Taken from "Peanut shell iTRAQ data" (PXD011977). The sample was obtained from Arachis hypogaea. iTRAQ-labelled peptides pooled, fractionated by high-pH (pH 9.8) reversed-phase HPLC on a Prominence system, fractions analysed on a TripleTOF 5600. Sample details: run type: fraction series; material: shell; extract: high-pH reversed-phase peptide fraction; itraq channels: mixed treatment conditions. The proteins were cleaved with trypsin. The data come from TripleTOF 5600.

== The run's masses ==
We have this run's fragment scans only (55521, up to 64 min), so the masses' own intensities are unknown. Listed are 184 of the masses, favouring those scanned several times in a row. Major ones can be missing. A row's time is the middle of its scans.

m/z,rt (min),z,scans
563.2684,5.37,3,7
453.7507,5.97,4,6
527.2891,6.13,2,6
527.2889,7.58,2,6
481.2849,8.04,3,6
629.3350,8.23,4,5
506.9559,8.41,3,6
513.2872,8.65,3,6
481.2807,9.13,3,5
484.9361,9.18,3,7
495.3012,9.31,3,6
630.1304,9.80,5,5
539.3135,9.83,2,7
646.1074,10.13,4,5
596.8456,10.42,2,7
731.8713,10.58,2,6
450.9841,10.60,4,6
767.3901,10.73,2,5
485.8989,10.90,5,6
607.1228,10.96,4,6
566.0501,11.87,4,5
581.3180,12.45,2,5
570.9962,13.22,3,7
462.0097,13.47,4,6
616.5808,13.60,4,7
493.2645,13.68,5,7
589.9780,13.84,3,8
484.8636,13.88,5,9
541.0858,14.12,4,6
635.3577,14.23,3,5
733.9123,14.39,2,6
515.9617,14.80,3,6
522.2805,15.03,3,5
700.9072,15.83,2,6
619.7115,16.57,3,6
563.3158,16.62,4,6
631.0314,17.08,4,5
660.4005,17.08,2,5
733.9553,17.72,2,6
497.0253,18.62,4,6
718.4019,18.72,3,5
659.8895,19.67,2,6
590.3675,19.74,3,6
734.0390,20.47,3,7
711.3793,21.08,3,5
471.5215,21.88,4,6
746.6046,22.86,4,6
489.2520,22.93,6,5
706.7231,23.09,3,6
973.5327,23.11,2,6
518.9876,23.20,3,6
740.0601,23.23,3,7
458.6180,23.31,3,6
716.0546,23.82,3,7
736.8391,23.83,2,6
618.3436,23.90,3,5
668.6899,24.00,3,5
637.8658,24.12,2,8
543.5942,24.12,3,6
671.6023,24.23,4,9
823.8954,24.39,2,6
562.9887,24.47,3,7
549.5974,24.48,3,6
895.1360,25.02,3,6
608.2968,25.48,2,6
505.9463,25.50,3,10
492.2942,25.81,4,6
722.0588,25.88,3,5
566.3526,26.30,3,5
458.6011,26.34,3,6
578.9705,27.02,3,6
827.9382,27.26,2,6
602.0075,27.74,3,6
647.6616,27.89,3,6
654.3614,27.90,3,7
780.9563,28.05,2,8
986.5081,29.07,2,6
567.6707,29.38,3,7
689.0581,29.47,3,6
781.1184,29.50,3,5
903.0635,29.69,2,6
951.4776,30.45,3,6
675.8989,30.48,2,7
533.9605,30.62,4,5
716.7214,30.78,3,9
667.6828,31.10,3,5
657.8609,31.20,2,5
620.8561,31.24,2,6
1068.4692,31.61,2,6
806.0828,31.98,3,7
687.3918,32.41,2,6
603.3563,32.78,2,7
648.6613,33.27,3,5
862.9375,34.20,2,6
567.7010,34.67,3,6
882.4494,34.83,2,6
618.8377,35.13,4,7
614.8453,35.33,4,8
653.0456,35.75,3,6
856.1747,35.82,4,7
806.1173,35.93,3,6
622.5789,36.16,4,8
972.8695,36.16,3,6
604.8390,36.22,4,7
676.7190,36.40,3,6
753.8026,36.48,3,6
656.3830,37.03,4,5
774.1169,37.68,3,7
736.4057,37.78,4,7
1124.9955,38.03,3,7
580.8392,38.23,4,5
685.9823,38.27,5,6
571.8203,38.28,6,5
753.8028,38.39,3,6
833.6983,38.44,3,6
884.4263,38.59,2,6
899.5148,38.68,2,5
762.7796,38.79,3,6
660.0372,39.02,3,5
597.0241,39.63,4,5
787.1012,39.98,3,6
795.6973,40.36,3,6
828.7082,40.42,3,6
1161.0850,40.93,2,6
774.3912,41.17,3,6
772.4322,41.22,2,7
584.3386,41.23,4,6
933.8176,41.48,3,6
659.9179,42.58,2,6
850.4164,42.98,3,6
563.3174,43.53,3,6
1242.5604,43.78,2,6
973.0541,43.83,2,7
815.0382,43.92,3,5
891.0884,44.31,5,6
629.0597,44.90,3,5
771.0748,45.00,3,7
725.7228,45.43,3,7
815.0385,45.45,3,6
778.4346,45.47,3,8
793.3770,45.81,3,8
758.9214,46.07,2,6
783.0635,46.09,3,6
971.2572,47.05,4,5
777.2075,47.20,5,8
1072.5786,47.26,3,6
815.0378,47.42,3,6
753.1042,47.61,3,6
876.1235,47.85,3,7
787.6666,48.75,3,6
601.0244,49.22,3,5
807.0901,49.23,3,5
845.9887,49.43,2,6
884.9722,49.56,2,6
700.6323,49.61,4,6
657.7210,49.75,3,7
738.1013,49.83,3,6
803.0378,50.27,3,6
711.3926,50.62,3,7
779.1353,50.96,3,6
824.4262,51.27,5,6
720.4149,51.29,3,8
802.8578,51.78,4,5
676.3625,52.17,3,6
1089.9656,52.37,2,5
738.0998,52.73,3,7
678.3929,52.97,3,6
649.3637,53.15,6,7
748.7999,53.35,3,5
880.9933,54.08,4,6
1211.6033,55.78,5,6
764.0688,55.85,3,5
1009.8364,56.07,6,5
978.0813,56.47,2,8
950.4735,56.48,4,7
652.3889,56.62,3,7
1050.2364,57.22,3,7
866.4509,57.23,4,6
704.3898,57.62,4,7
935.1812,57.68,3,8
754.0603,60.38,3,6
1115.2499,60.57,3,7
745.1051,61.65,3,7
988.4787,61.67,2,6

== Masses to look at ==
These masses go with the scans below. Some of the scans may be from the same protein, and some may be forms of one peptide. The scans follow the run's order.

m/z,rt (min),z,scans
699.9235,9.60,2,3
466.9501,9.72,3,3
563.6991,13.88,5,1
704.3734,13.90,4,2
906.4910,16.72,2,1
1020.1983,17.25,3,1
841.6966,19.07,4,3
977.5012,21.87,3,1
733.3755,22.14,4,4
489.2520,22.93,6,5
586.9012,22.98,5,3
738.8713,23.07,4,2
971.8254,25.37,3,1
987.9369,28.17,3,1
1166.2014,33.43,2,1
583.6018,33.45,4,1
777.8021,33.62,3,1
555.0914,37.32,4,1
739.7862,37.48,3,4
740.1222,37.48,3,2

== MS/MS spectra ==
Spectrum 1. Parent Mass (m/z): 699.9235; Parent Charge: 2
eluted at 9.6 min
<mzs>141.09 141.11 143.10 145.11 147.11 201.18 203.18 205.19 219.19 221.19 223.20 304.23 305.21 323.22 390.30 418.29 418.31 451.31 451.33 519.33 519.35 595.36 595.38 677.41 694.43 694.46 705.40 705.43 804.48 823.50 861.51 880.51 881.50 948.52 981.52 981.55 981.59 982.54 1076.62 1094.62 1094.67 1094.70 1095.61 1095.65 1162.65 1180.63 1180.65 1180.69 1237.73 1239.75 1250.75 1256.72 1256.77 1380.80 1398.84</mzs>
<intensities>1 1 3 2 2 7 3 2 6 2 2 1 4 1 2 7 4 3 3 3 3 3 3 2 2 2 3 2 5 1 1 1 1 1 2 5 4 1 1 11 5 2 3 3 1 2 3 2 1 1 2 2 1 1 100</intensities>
Peak labels: intact tag = 305.21, a1 = 390.30, b1 = 418.29, y1 = 451.31, b2 = 519.35, y3 = 595.38, y4-NH3 = 677.41, y4 = 694.43, b4 = 705.40, b5 = 804.48, y5 = 823.50, b6 = 861.51, y6 = 880.51, b7 = 948.52, y7 = 981.55, precursor = 1398.84
ID: [iTRAQ8plex]-LTGEVGSK[iTRAQ8plex] [firm, 99%]

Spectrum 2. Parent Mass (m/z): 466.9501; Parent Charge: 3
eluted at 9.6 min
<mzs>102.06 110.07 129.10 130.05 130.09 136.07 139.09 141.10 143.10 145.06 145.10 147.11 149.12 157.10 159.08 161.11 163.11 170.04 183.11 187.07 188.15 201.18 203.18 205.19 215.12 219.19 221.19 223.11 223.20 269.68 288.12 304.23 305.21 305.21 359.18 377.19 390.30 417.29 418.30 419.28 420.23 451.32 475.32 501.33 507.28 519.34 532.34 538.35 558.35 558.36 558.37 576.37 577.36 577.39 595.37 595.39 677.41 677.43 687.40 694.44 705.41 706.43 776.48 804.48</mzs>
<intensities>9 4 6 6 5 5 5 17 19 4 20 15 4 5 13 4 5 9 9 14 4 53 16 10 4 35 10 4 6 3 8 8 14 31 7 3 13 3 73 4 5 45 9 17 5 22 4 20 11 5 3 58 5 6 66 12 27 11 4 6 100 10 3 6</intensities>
Same neutral mass as scan 1, at another charge and at about the same time. Shared peaks include scan 1's b1, b2, b4, b5, y1, y3 and y4.
Peak labels: Imm-E = 102.06, internal VG-CO = 129.10, internal GS = 145.06, internal VG = 157.10, internal TG = 159.08, internal GE = 187.07, y2 2+ = 269.68, internal TGE = 288.12, intact tag = 305.21, a1 = 390.30, b1 = 418.30, y1 = 451.32, b2-H2O = 501.33, b2 = 519.34, y2 = 538.35, b3-H2O = 558.36, b3 = 576.37, y3-H2O = 577.36, y3 = 595.37, y4-NH3 = 677.41, b4-H2O = 687.40, y4 = 694.44, b4 = 705.41, a5 = 776.48, b5 = 804.48
ID: [iTRAQ8plex]-LTGEVGSK[iTRAQ8plex] [firm, 99%]

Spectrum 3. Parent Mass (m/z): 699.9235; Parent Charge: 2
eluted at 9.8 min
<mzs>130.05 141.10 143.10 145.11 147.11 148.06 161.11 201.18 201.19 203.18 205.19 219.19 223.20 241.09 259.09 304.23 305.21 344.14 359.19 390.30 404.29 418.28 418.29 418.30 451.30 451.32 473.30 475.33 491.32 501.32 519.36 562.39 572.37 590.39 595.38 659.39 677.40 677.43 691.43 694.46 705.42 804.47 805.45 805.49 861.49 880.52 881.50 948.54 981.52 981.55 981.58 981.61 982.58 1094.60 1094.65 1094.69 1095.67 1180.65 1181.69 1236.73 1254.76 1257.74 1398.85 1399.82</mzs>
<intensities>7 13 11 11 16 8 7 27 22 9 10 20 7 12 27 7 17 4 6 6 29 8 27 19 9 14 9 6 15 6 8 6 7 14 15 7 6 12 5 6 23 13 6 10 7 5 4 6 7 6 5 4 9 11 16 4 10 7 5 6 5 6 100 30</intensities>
Same precursor as scan 1 and at about the same time. Shared peaks include that scan's b1, b5, b6, y3, y6 and y7.
Peak labels: a1 = 390.30, b1 = 418.29, y1 = 451.32, b2-H2O = 501.32, y3 = 595.38, y4-NH3 = 677.43, precursor-NH3 2+ = 691.43, y4 = 694.46, b4 = 705.42, b5 = 804.47, y5-H2O = 805.49, b6 = 861.49, y6 = 880.52, b7 = 948.54, y7 = 981.55
ID: [iTRAQ8plex]-LTGEVGSK[iTRAQ8plex] [firm, 99%]

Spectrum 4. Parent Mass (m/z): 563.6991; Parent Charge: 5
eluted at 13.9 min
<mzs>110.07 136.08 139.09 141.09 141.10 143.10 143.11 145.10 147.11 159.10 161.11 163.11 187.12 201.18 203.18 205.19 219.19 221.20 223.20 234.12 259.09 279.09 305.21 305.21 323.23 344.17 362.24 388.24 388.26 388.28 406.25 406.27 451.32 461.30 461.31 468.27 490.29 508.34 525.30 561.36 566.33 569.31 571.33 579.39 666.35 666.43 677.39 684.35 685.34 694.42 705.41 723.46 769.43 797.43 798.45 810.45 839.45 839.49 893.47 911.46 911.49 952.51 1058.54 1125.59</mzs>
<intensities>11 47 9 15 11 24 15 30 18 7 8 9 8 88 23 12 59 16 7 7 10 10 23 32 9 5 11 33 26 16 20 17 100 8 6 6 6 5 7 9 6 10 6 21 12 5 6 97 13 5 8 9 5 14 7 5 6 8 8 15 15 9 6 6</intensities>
Peak labels: Imm-Y = 136.08, intact tag = 305.21, b1 = 406.25, y1 = 451.32, y2-H2O = 561.36, b2 = 569.31, y2 = 579.39, b3-H2O = 666.35, b3 = 684.35, internal NFK[iTRAQ8plex] = 694.42, y4-H2O = 705.41, a4 = 769.43, b4 = 797.43, b8 2+ = 810.45, b5-H2O = 893.47, b5 = 911.49, y6 = 952.51, b6 = 1058.54
ID: [iTRAQ8plex]-TYDLNFK[iTRAQ8plex]EENNDGSQK[iTRAQ8plex] [firm, 99%]

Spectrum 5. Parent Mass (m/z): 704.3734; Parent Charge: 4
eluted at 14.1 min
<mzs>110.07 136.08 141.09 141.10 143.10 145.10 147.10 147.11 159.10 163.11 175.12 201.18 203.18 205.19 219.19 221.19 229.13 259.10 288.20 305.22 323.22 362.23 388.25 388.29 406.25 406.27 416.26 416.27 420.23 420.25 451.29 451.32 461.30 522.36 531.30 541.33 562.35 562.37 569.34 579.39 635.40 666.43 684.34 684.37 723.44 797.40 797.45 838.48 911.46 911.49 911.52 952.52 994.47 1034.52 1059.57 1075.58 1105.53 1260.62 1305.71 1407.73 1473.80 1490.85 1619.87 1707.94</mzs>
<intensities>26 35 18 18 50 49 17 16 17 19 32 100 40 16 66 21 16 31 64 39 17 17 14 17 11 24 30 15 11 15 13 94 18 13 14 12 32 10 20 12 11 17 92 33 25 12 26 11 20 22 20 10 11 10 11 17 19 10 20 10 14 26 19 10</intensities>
Same neutral mass as scan 4, in a different charge state and at about the same time. Recurring here: scan 4's b3, b4, b5, y1 and y2.
Peak labels: Imm-Y = 136.08, intact tag = 305.22, y1 = 451.32, a2 = 541.33, y2-NH3 = 562.35, y2 = 579.39, b3 = 684.34, y4 = 723.44, b4 = 797.45, b5 = 911.49, b7-NH3 = 1473.80, b7 = 1490.85, b8 = 1619.87
ID: [iTRAQ8plex]-TYDLNFK[iTRAQ8plex]EENNDGSQK[iTRAQ8plex] [firm, 99%]

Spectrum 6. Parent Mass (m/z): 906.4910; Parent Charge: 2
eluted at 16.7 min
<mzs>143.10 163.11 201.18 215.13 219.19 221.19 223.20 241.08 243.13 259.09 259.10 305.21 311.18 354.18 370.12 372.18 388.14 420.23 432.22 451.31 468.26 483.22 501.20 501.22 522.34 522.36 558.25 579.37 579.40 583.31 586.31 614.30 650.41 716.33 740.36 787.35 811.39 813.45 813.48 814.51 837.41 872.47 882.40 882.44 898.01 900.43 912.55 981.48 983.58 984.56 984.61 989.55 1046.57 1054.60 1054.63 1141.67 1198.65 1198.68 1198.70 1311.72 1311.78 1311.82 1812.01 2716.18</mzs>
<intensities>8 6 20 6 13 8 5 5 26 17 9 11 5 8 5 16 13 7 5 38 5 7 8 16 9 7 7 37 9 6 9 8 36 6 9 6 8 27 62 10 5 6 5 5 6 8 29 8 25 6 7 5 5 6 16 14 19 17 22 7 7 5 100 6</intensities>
Peak labels: internal EE-H2O = 241.08, b2 = 243.13, internal EE = 259.09, internal EEE-H2O = 370.12, b3 = 372.18, internal EEE = 388.14, y1 = 451.31, b4-H2O = 483.22, b4 = 501.22, y2 = 522.36, y3 = 579.37, a5 = 586.31, b5 = 614.30, y4 = 650.41, b7-H2O = 740.36, b8-H2O = 811.39, y5 = 813.48, b9 = 900.43, y6 = 912.55, b10-H2O = 981.48, y7 = 983.58, y8 = 1054.63, y9 = 1141.67, y10 = 1198.68, y11 = 1311.78
ID: IEEELGSAAVYAGAK[iTRAQ8plex] [firm, 99%]

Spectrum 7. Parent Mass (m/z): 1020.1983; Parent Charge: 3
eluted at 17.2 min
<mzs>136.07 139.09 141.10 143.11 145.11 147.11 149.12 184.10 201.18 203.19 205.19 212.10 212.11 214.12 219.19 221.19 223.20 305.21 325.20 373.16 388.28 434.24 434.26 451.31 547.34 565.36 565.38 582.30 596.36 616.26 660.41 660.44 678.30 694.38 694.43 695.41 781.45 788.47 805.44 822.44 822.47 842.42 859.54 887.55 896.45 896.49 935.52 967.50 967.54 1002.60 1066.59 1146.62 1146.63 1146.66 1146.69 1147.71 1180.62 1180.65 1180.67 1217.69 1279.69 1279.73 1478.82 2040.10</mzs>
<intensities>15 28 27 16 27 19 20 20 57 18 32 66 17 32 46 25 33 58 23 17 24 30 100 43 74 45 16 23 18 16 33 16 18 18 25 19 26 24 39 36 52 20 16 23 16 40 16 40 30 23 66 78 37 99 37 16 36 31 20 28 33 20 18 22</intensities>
Peak labels: Imm-Y = 136.07, intact tag = 305.21, y1 = 451.31, y2 = 565.36, b8-NH3 2+ = 582.30, b4 = 781.45, y4-NH3 = 805.44, y4 = 822.47, b5 = 896.49, b6 = 967.50, b7 = 1066.59, y7 = 1146.63, b8 = 1180.62, y8 = 1217.69, b9 = 1279.69, y11 = 1478.82
ID: K[iTRAQ8plex]YGQDAVNVGDEGGFAPNIQENK[iTRAQ8plex] [firm, 99%]

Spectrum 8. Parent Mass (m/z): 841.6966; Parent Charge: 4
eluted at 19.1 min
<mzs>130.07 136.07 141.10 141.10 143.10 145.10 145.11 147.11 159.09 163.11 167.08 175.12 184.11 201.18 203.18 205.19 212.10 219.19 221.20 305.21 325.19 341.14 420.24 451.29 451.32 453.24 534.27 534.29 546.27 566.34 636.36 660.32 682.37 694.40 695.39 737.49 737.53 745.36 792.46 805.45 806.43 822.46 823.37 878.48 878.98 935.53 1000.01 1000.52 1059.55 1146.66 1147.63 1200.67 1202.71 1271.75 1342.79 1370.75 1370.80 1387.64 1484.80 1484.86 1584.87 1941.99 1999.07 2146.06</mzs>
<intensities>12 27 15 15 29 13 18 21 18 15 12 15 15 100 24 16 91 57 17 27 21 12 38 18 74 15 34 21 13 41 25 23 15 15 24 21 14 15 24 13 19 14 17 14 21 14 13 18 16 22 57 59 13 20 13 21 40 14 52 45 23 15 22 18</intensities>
Peak labels: Imm-Y = 136.07, intact tag = 305.21, internal PNI = 325.19, y1 = 451.32, internal PNIQ = 453.24, y2 = 566.34, b6 2+ = 636.36, y3 = 695.39, b9 2+ = 792.46, y4-NH3 = 806.43, b11 2+ = 878.48, b11 2+ isotope = 878.98, b14 2+ = 1000.01, b14 2+ isotope = 1000.52, y7 = 1147.63, b5 = 1200.67, a7 = 1342.79, b7 = 1370.80, b13 = 1941.99, b14 = 1999.07, b15 = 2146.06
ID: [iTRAQ8plex]-K[iTRAQ8plex]YGQDAVNVGDEGGFAPNIQEN[Deamidated]K[iTRAQ8plex] [good, 95%]

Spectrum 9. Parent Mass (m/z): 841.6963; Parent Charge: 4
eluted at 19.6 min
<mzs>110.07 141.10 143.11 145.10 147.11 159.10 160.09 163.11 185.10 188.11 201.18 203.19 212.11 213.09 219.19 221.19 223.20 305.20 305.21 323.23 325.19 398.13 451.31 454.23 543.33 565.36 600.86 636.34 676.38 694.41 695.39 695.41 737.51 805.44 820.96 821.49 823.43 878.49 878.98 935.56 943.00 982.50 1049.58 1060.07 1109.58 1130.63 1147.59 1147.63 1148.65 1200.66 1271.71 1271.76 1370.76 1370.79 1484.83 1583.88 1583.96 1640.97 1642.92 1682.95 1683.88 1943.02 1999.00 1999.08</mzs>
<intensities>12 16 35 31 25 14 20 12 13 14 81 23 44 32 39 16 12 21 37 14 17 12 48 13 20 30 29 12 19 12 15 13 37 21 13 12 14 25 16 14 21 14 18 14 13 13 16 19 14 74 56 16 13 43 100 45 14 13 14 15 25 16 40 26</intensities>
The same precursor as scan 8. A modification may sit on another residue here, which would move the fragments between the two sites. Recurring here: scan 8's b5, b7, b11 2+, y1 and y7.
Peak labels: internal PN[Deamidated] = 213.09, intact tag = 305.21, y1 = 451.31, b4 2+ = 543.33, y2 = 565.36, y3-H2O = 676.38, y3 = 694.41, b1 = 737.51, y4-NH3 = 805.44, b10 2+ = 820.96, b11 2+ = 878.49, y5 = 935.56, b12 2+ = 943.00, y7 = 1147.63, b5 = 1200.66, b6 = 1271.71, b7 = 1370.79, b8 = 1484.83, b9 = 1583.88, b14 = 1999.00
ID: [iTRAQ8plex]-K[iTRAQ8plex]YGQDAVNVGDEGGFAPN[Deamidated]IQENK[iTRAQ8plex] [fair, 70%]; else [iTRAQ8plex]-K[iTRAQ8plex]YGQDAVNVGDEGGFAPNIQENK[iTRAQ8plex] as its M+1 isotope [speculative, 15%]; else [iTRAQ8plex]-K[iTRAQ8plex]YGQDAVNVGDEGGFAPNIQ[Deamidated]ENK[iTRAQ8plex] [speculative, 10%]

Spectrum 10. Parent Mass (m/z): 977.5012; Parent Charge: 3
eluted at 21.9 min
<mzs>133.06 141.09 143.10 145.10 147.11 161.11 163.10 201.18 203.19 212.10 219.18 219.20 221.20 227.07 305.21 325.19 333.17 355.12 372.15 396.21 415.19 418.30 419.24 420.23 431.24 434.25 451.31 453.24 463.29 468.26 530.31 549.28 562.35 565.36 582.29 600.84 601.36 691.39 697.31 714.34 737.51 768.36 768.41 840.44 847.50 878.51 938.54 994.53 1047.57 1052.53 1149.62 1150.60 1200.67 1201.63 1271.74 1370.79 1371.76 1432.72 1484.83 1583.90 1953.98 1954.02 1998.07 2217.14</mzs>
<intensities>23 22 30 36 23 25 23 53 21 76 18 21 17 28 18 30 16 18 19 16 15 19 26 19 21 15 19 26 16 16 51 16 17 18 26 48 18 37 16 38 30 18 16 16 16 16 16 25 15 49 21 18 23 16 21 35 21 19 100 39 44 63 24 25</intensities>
Against scan 8, the neutral mass is about 433.28 Da lighter. Recurring here: scan 8's b5 and b7. Shifted by that mass: scan 8's y7 to 714.34 (y6 here).
Peak labels: y1 = 133.06, internal PNI = 325.19, y3-H2O = 372.15, internal PNIQ = 453.24, internal PNIQE = 582.29, b5 2+ = 600.84, y6-NH3 = 697.31, y6 = 714.34, b1 = 737.51, y7-NH3 = 768.36, b5 = 1200.67, b7 = 1370.79, b8 = 1484.83, b9 = 1583.90, b16 = 2217.14
ID: [iTRAQ8plex]-K[iTRAQ8plex]YGQDAVNVGDEGGFAPNIQEN [good, 90%]

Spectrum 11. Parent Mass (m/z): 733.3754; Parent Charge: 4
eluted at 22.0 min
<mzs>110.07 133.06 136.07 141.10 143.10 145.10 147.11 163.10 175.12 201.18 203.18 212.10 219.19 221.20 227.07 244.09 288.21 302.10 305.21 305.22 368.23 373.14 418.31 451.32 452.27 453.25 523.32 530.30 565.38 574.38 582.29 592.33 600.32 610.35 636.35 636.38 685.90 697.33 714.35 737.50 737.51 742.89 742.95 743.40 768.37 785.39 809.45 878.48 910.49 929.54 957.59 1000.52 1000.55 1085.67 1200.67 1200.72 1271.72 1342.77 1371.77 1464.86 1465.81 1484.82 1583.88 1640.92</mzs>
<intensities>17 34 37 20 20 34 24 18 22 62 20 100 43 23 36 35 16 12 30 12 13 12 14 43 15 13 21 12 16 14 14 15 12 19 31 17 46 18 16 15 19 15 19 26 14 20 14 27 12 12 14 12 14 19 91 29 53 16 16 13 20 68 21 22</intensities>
Same neutral mass as scan 10, at another charge and at about the same time. The peaks in common include scan 10's b1, b5, b8, b9, y1 and y6.
Peak labels: y1 = 133.06, Imm-Y = 136.07, y2-H2O = 244.09, internal GDE = 302.10, y3-NH3 = 373.14, internal PNIQ = 453.25, internal PNIQE = 582.29, b5-NH3 2+ = 592.33, b7 2+ = 685.90, y6 = 714.35, b1 = 737.51, y7 = 785.39, b11 2+ = 878.48, b3 = 957.59, b4 = 1085.67, b5 = 1200.67, b6 = 1271.72, b8 = 1484.82, b9 = 1583.88, b10 = 1640.92
ID: [iTRAQ8plex]-K[iTRAQ8plex]YGQDAVNVGDEGGFAPNIQEN [firm, 99%]

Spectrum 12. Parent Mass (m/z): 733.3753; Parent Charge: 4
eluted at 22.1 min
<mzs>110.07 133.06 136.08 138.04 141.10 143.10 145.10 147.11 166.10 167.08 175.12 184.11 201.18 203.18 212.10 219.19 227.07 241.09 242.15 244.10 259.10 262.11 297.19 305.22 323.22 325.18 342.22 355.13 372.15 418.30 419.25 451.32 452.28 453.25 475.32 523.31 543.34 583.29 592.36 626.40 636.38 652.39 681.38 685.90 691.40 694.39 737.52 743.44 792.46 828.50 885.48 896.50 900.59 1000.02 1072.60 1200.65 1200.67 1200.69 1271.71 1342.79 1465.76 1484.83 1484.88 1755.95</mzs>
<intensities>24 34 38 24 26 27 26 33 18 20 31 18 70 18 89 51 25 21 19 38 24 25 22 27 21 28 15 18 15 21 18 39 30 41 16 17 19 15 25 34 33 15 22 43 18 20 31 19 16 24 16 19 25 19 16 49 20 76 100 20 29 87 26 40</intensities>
The same precursor as scan 11 and at about the same time. Shared peaks include that scan's b1, b5, b6, b7 2+, b8 and y1.
Peak labels: y1 = 133.06, Imm-Y = 136.08, y2-H2O = 244.10, internal PNI = 325.18, y3-H2O = 372.15, internal PNIQ = 453.25, b4 2+ = 543.34, b7 2+ = 685.90, b1 = 737.52, b9 2+ = 792.46, b2 = 900.59, b14 2+ = 1000.02, b5 = 1200.69, b6 = 1271.71, b8 = 1484.83, b11 = 1755.95
ID: [iTRAQ8plex]-K[iTRAQ8plex]YGQDAVNVGDEGGFAPNIQEN [firm, 99%]

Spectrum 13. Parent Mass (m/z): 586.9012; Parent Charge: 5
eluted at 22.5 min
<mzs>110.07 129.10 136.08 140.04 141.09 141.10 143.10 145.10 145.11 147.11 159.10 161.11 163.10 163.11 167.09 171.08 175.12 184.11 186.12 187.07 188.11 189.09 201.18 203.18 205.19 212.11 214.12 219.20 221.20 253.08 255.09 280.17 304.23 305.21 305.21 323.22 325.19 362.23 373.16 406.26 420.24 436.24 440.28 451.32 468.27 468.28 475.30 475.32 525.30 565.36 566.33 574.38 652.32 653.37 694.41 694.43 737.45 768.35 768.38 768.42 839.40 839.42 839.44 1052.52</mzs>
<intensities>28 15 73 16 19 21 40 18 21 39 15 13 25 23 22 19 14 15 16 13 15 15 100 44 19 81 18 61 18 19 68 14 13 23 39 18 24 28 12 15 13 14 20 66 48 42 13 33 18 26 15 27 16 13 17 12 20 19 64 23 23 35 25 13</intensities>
Against scan 7, this peptide measures about 128.10 Da lighter. The peaks in common include that scan's y1 and y2. Shifted by that mass: scan 7's b5 to 768.38 (b4 here), b8 to 1052.52 (b7 here).
Peak labels: Imm-Y = 136.08, intact tag = 305.21, a1 = 440.28, y1 = 451.32, b1 = 468.27, b2 = 525.30, y2 = 565.36, y3 = 694.41, b4 = 768.38, b5 = 839.42, b7 = 1052.52
ID: [iTRAQ8plex]-YGQDAVNVGDEGGFAPNIQENK[iTRAQ8plex] [good, 90%]

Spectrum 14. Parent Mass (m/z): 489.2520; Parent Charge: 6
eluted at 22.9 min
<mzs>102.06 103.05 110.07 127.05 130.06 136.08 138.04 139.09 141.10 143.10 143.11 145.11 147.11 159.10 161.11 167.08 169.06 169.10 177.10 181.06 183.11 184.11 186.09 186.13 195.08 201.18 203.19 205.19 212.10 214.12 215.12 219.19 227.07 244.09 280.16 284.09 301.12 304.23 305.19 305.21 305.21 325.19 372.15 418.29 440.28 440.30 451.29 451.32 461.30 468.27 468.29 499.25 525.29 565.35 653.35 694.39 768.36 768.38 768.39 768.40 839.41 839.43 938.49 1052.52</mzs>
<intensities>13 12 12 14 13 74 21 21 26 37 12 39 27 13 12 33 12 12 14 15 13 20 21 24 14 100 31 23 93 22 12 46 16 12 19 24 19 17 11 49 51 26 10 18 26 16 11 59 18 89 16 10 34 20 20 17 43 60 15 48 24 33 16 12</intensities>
The same neutral mass as scan 13, at another charge and at about the same time. The peaks in common include scan 13's b1, b2, b4, b5, b7, y1 and y2.
Peak labels: Imm-E = 102.06, Imm-Y = 136.08, internal EGG = 244.09, intact tag = 305.21, internal QEN = 372.15, a1 = 440.28, y1 = 451.32, b1 = 468.27, b2 = 525.29, y2 = 565.35, b3 = 653.35, y3 = 694.39, b4 = 768.38, b5 = 839.43, b6 = 938.49, b7 = 1052.52
ID: [iTRAQ8plex]-YGQDAVNVGDEGGFAPNIQENK[iTRAQ8plex] [good, 90%]

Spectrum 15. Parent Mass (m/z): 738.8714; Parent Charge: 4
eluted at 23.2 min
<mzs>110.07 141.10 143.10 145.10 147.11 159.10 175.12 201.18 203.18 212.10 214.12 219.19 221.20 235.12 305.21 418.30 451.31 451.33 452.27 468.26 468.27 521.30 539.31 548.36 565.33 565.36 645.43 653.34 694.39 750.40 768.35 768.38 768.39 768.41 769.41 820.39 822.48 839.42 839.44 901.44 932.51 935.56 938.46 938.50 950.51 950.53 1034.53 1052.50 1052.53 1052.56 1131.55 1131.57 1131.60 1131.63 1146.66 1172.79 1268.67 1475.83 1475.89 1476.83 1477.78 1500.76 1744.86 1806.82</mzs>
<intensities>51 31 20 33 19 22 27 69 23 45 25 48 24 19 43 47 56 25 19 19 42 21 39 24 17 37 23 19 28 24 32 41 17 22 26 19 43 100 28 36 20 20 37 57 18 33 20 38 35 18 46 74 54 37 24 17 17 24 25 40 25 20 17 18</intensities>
Compared with scan 13, the neutral mass is about 21.99 Da heavier. Shared peaks include that scan's b1, b4, b5, b7, y1 and y2.
Peak labels: y1 = 451.31, b1 = 468.27, y2 = 565.36, b3 = 653.34, b4 = 768.38, y4 = 822.48, b5 = 839.42, y14 2+ = 901.44, y5 = 935.56, b6 = 938.50, b7-H2O = 1034.53, b7 = 1052.53, y7 = 1146.66, y13 = 1744.86, b15 = 1806.82
ID: [iTRAQ8plex]-YGQDAVNVGDEGGFAPNIQENK[iTRAQ8plex] + a sodium ion in place of a proton (+21.982 Da) (site open) [good, 90%]

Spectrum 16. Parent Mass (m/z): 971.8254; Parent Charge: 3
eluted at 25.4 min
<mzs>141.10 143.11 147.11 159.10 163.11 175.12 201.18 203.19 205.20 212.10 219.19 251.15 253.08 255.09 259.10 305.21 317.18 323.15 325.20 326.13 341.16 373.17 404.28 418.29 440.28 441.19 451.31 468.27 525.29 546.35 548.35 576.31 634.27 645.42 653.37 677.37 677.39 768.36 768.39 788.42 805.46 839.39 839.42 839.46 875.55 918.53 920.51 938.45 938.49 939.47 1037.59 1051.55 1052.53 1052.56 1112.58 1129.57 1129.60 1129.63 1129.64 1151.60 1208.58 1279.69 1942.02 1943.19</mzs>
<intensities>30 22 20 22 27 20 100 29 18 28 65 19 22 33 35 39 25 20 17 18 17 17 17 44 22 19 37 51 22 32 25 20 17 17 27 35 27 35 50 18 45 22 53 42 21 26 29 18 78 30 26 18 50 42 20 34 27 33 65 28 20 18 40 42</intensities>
Compared with scan 14, the neutral mass is about 17.01 Da lighter. Recurring here: that scan's b1, b2, b4, b5, b6, b7 and y1. Moved by the same mass: scan 14's y3 to 677.37.
Peak labels: intact tag = 305.21, a1 = 440.28, y1 = 451.31, b1 = 468.27, b2 = 525.29, b3 = 653.37, y3 = 677.37, b4 = 768.39, y4-NH3 = 788.42, b5 = 839.42, y5 = 918.53, b6 = 938.49, b7 = 1052.53, y7-NH3 = 1112.58, y7 = 1129.63, b8 = 1151.60
ID: [iTRAQ8plex]-YGQDAVNVGDEGGFAPNIQEN[Ammonia-loss]K[iTRAQ8plex] [fair, 75%]; else none of these [speculative, 25%]

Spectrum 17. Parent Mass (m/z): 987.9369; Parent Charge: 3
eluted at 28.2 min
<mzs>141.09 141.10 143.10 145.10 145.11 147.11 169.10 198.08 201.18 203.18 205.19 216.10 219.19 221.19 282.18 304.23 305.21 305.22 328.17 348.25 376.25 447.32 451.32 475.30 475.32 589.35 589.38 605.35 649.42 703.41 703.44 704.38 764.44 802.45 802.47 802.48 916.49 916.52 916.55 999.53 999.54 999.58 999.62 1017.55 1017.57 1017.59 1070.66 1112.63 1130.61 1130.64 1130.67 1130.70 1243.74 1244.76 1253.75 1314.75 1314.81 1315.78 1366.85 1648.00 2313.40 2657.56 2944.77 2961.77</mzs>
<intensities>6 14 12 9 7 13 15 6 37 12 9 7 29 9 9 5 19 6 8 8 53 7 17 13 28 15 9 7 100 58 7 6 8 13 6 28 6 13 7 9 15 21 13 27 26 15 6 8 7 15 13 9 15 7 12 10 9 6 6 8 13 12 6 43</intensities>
Peak labels: internal AP-CO = 141.10, internal AP = 169.10, internal IAP = 282.18, a1 = 348.25, b1 = 376.25, a2 = 447.32, y1 = 451.32, b2 = 475.32, b3 = 589.35, y3 = 649.42, b4 = 703.41, y4 = 764.44, b5 = 802.47, b6 = 916.52, b7-H2O = 999.54, b7 = 1017.57, b8-H2O = 1112.63, b8 = 1130.64, b9 = 1243.74, y6 = 1253.75, b10 = 1314.75, y7 = 1366.85, y10 = 1648.00, b17 = 2313.40, precursor = 2961.77
ID: [iTRAQ8plex]-AVNNVNTIIAPALIGK[iTRAQ8plex]DPTK[iTRAQ8plex] [firm, 99%]

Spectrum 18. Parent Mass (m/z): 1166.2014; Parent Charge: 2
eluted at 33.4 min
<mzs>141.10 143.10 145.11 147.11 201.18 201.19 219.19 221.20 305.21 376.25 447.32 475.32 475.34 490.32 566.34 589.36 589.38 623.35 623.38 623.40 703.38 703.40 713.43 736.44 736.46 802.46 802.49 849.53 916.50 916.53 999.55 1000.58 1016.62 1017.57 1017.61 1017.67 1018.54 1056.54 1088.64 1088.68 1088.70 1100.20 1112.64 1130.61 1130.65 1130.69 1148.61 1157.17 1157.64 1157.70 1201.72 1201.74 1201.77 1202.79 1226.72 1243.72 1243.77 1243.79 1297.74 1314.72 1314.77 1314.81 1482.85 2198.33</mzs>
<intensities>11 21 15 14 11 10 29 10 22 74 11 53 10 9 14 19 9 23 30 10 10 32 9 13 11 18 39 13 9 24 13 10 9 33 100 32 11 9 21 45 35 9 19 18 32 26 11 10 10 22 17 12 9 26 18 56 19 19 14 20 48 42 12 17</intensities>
Against scan 17, the neutral mass is about 630.40 Da lighter. Shared peaks include that scan's b3, b4, b5, b6, b7, b8, b9 and b10. Moved by the same mass: scan 17's y6 to 623.35 (y3 here), y7 to 736.44 (y4 here), y10 to 1017.61 (y7 here).
Peak labels: intact tag = 305.21, b1 = 376.25, a2 = 447.32, b2 = 475.32, y2 = 566.34, b3 = 589.36, y3 = 623.35, b4 = 703.40, y4 = 736.44, b5 = 802.49, y5 = 849.53, b6 = 916.53, b7-H2O = 999.55, y7-NH3 = 1000.58, b7 = 1017.57, y7 = 1017.61, y8 = 1088.68, b8-H2O = 1112.64, b8 = 1130.65, precursor-NH3 2+ = 1157.70, y9 = 1201.74, b9-NH3 = 1226.72, b9 = 1243.72, b10-NH3 = 1297.74, b10 = 1314.77, y10 = 1314.81, b12 = 1482.85, b16 = 2198.33
ID: [iTRAQ8plex]-AVNNVNTIIAPALIGK[iTRAQ8plex]D [firm, 99%]

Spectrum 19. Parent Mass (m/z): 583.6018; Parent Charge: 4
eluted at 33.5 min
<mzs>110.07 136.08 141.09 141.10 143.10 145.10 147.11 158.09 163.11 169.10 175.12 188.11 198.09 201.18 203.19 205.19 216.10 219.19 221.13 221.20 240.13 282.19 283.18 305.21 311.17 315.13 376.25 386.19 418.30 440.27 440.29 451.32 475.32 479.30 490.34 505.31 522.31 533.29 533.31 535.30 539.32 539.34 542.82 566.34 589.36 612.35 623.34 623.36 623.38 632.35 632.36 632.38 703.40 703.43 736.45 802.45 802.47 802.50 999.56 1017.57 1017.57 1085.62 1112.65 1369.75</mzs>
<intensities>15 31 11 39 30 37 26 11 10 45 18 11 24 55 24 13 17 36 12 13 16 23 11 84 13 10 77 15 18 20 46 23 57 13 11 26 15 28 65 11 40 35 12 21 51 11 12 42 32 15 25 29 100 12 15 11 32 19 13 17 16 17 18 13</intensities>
Same neutral mass as scan 18, in a different charge state and at about the same time. The peaks in common include that scan's b2, b3, b4, b5, b7, y2, y3 and y4.
Peak labels: internal APA = 240.13, intact tag = 305.21, b1 = 376.25, b2 = 475.32, y2 = 566.34, b3 = 589.36, y3 = 623.36, b4 = 703.40, y4 = 736.45, b5 = 802.47, b7-H2O = 999.56, b7 = 1017.57, b8-H2O = 1112.65
ID: [iTRAQ8plex]-AVNNVNTIIAPALIGK[iTRAQ8plex]D [firm, 99%]

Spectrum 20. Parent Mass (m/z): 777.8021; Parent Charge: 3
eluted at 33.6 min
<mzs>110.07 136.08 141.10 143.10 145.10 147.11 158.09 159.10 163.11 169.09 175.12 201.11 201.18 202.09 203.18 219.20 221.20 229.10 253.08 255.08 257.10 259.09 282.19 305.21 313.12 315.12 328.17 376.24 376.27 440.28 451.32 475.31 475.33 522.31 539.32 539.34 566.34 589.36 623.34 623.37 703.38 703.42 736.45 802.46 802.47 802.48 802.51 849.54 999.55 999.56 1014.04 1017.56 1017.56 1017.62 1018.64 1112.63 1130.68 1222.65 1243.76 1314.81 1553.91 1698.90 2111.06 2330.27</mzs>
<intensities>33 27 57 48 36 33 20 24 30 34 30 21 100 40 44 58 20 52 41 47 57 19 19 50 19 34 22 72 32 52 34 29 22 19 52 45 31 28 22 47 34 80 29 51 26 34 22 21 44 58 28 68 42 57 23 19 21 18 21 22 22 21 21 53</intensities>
The same neutral mass as scan 18, at another charge and at about the same time. Shared peaks include that scan's b5, b7, y2, y3, y4, y5, y7 and y10.
Peak labels: intact tag = 305.21, b1 = 376.24, b2 = 475.31, y2 = 566.34, b3 = 589.36, y3 = 623.37, b4 = 703.42, y4 = 736.45, b5 = 802.47, y5 = 849.54, b7-H2O = 999.55, b7 = 1017.56, y7 = 1017.62, b8-H2O = 1112.63, y10 = 1314.81
ID: [iTRAQ8plex]-AVNNVNTIIAPALIGK[iTRAQ8plex]D [firm, 99%]

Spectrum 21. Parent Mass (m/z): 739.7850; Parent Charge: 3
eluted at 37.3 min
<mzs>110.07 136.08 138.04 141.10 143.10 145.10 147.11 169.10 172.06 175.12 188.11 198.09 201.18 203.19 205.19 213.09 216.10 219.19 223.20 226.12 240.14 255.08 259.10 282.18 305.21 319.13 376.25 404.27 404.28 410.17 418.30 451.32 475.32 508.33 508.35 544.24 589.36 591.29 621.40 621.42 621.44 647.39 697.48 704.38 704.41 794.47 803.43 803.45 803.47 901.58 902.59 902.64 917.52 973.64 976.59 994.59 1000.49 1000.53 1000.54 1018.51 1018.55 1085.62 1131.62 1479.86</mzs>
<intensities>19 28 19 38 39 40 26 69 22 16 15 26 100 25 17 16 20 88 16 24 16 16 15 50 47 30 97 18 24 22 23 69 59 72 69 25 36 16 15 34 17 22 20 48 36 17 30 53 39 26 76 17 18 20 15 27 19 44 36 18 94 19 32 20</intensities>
Compared with scan 19, this peptide measures about 114.04 Da lighter. Recurring here: that scan's b1, b2 and b3.
Peak labels: internal IAP = 282.18, intact tag = 305.21, b1 = 376.25, y1 = 451.32, b2 = 475.32, y2 = 508.33, b3 = 589.36, y3 = 621.42, b4 = 704.38, b5 = 803.45, y6 = 902.59, b6 = 917.52, y7 = 973.64, b7-H2O = 1000.54, b7 = 1018.55, b8 = 1131.62
ID: [iTRAQ8plex]-AVNN[Deamidated]VNTIIAPALIGK[iTRAQ8plex] [firm, 98%]

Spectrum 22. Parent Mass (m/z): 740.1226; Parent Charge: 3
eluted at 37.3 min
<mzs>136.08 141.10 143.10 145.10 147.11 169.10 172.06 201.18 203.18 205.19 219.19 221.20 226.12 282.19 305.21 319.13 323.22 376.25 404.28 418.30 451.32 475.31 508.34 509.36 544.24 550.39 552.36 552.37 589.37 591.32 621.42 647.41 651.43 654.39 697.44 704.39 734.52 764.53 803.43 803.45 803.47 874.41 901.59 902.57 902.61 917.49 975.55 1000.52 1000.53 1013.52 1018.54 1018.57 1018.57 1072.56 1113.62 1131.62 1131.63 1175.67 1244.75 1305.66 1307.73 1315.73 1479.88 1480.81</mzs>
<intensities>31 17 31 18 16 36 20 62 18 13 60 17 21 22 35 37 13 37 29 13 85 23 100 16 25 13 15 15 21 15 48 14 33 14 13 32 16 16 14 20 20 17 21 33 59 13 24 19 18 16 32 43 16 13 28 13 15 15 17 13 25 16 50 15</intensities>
Peak labels: b1 = 376.25, y1 = 451.32, b2 = 475.31, y2 = 508.34, b3 = 589.37, y3 = 621.42, b4 = 704.39, y4 = 734.52, b5 = 803.45, y6 = 902.61, b6 = 917.49, b7-H2O = 1000.53, b7 = 1018.54, b8-H2O = 1113.62, b8 = 1131.63, b10 = 1315.73
ID: [iTRAQ8plex]-AVNN[Deamidated]VNTIIAPALIGK[iTRAQ8plex] as its M+1 isotope [good, 90%]

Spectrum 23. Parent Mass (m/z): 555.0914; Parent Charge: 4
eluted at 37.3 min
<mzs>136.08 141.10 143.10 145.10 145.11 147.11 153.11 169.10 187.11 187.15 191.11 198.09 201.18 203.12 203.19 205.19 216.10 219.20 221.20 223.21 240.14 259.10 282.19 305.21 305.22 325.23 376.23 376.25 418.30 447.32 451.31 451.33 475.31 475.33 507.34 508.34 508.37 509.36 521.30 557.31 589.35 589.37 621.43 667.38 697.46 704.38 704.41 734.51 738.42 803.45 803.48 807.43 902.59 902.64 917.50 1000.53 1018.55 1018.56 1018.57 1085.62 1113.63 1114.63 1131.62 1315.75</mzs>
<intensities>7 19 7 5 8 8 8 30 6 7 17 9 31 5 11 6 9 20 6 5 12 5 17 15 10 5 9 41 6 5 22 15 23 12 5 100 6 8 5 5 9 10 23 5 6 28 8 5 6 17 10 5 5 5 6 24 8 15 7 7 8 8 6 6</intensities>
The same neutral mass as scan 21, in a different charge state and at about the same time. Shared peaks include that scan's b5, b6, b7, b8, y1, y2, y3 and y6.
Peak labels: internal APA = 240.14, b1 = 376.25, a2 = 447.32, y1 = 451.31, y2 = 508.34, b3 = 589.37, y3 = 621.43, b4 = 704.38, y4 = 734.51, b5 = 803.45, y6 = 902.59, b6 = 917.50, b7-H2O = 1000.53, b7 = 1018.55, b8-H2O = 1113.63, b8-H2O isotope = 1114.63, b8 = 1131.62, b10 = 1315.75
ID: [iTRAQ8plex]-AVNN[Deamidated]VNTIIAPALIGK[iTRAQ8plex] [fair, 80%]; else [iTRAQ8plex]-AVN[Deamidated]NVNTIIAPALIGK[iTRAQ8plex] [speculative, 20%]
Positional isomers that this scan does not fully resolve.

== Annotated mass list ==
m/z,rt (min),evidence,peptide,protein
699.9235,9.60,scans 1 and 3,[iTRAQ8plex]-LTGEVGSK[iTRAQ8plex],a variant or close relative of phosphopyruvate hydratase (A0A444YP26)
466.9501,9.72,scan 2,[iTRAQ8plex]-LTGEVGSK[iTRAQ8plex],a variant or close relative of phosphopyruvate hydratase (A0A444YP26)
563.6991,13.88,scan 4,[iTRAQ8plex]-TYDLNFK[iTRAQ8plex]EENNDGSQK[iTRAQ8plex],a variant or close relative of phosphopyruvate hydratase (A0A444YP26)
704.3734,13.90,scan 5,[iTRAQ8plex]-TYDLNFK[iTRAQ8plex]EENNDGSQK[iTRAQ8plex],a variant or close relative of phosphopyruvate hydratase (A0A444YP26)
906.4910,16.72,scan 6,IEEELGSAAVYAGAK[iTRAQ8plex],a variant or close relative of phosphopyruvate hydratase (A0A444YP26)
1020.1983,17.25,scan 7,K[iTRAQ8plex]YGQDAVNVGDEGGFAPNIQENK[iTRAQ8plex],phosphopyruvate hydratase (A0A444YP26)
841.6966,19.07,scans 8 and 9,[iTRAQ8plex]-K[iTRAQ8plex]YGQDAVNVGDEGGFAPNIQEN[Deamidated]K[iTRAQ8plex],phosphopyruvate hydratase (A0A444YP26)
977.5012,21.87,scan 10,[iTRAQ8plex]-K[iTRAQ8plex]YGQDAVNVGDEGGFAPNIQEN,phosphopyruvate hydratase (A0A444YP26)
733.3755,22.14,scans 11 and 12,[iTRAQ8plex]-K[iTRAQ8plex]YGQDAVNVGDEGGFAPNIQEN,phosphopyruvate hydratase (A0A444YP26)
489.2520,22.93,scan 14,[iTRAQ8plex]-YGQDAVNVGDEGGFAPNIQENK[iTRAQ8plex],phosphopyruvate hydratase (A0A444YP26)
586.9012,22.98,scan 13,[iTRAQ8plex]-YGQDAVNVGDEGGFAPNIQENK[iTRAQ8plex],phosphopyruvate hydratase (A0A444YP26)
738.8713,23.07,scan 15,[iTRAQ8plex]-YGQDAVNVGDEGGFAPNIQENK[iTRAQ8plex] with a sodium ion in place of a proton (+21.982 Da); the site is not settled,phosphopyruvate hydratase (A0A444YP26)
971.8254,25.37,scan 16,[iTRAQ8plex]-YGQDAVNVGDEGGFAPNIQEN[Ammonia-loss]K[iTRAQ8plex] (uncertain),"phosphopyruvate hydratase (A0A444YP26), if the peptide is right"
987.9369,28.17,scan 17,[iTRAQ8plex]-AVNNVNTIIAPALIGK[iTRAQ8plex]DPTK[iTRAQ8plex],phosphopyruvate hydratase (A0A444YP26)
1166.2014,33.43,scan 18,[iTRAQ8plex]-AVNNVNTIIAPALIGK[iTRAQ8plex]D,phosphopyruvate hydratase (A0A444YP26)
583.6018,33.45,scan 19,[iTRAQ8plex]-AVNNVNTIIAPALIGK[iTRAQ8plex]D,phosphopyruvate hydratase (A0A444YP26)
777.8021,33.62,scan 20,[iTRAQ8plex]-AVNNVNTIIAPALIGK[iTRAQ8plex]D,phosphopyruvate hydratase (A0A444YP26)
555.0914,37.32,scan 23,[iTRAQ8plex]-AVNN[Deamidated]VNTIIAPALIGK[iTRAQ8plex] (site uncertain),phosphopyruvate hydratase (A0A444YP26)
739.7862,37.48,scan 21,[iTRAQ8plex]-AVNN[Deamidated]VNTIIAPALIGK[iTRAQ8plex],phosphopyruvate hydratase (A0A444YP26)
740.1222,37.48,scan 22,[iTRAQ8plex]-AVNN[Deamidated]VNTIIAPALIGK[iTRAQ8plex] as its M+1 isotope,phosphopyruvate hydratase (A0A444YP26)

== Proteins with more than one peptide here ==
- Scans 1, 2, 3, 4, 5, 6, 7, 8, 9, 10, 11, 12, 13, 14, 15, 17, 18, 19, 20, 21, 22 and 23: 9 peptides of phosphopyruvate hydratase (Ahy_B06g082926, A0A444YP26) or of its close relatives. Scan 16 may belong here too.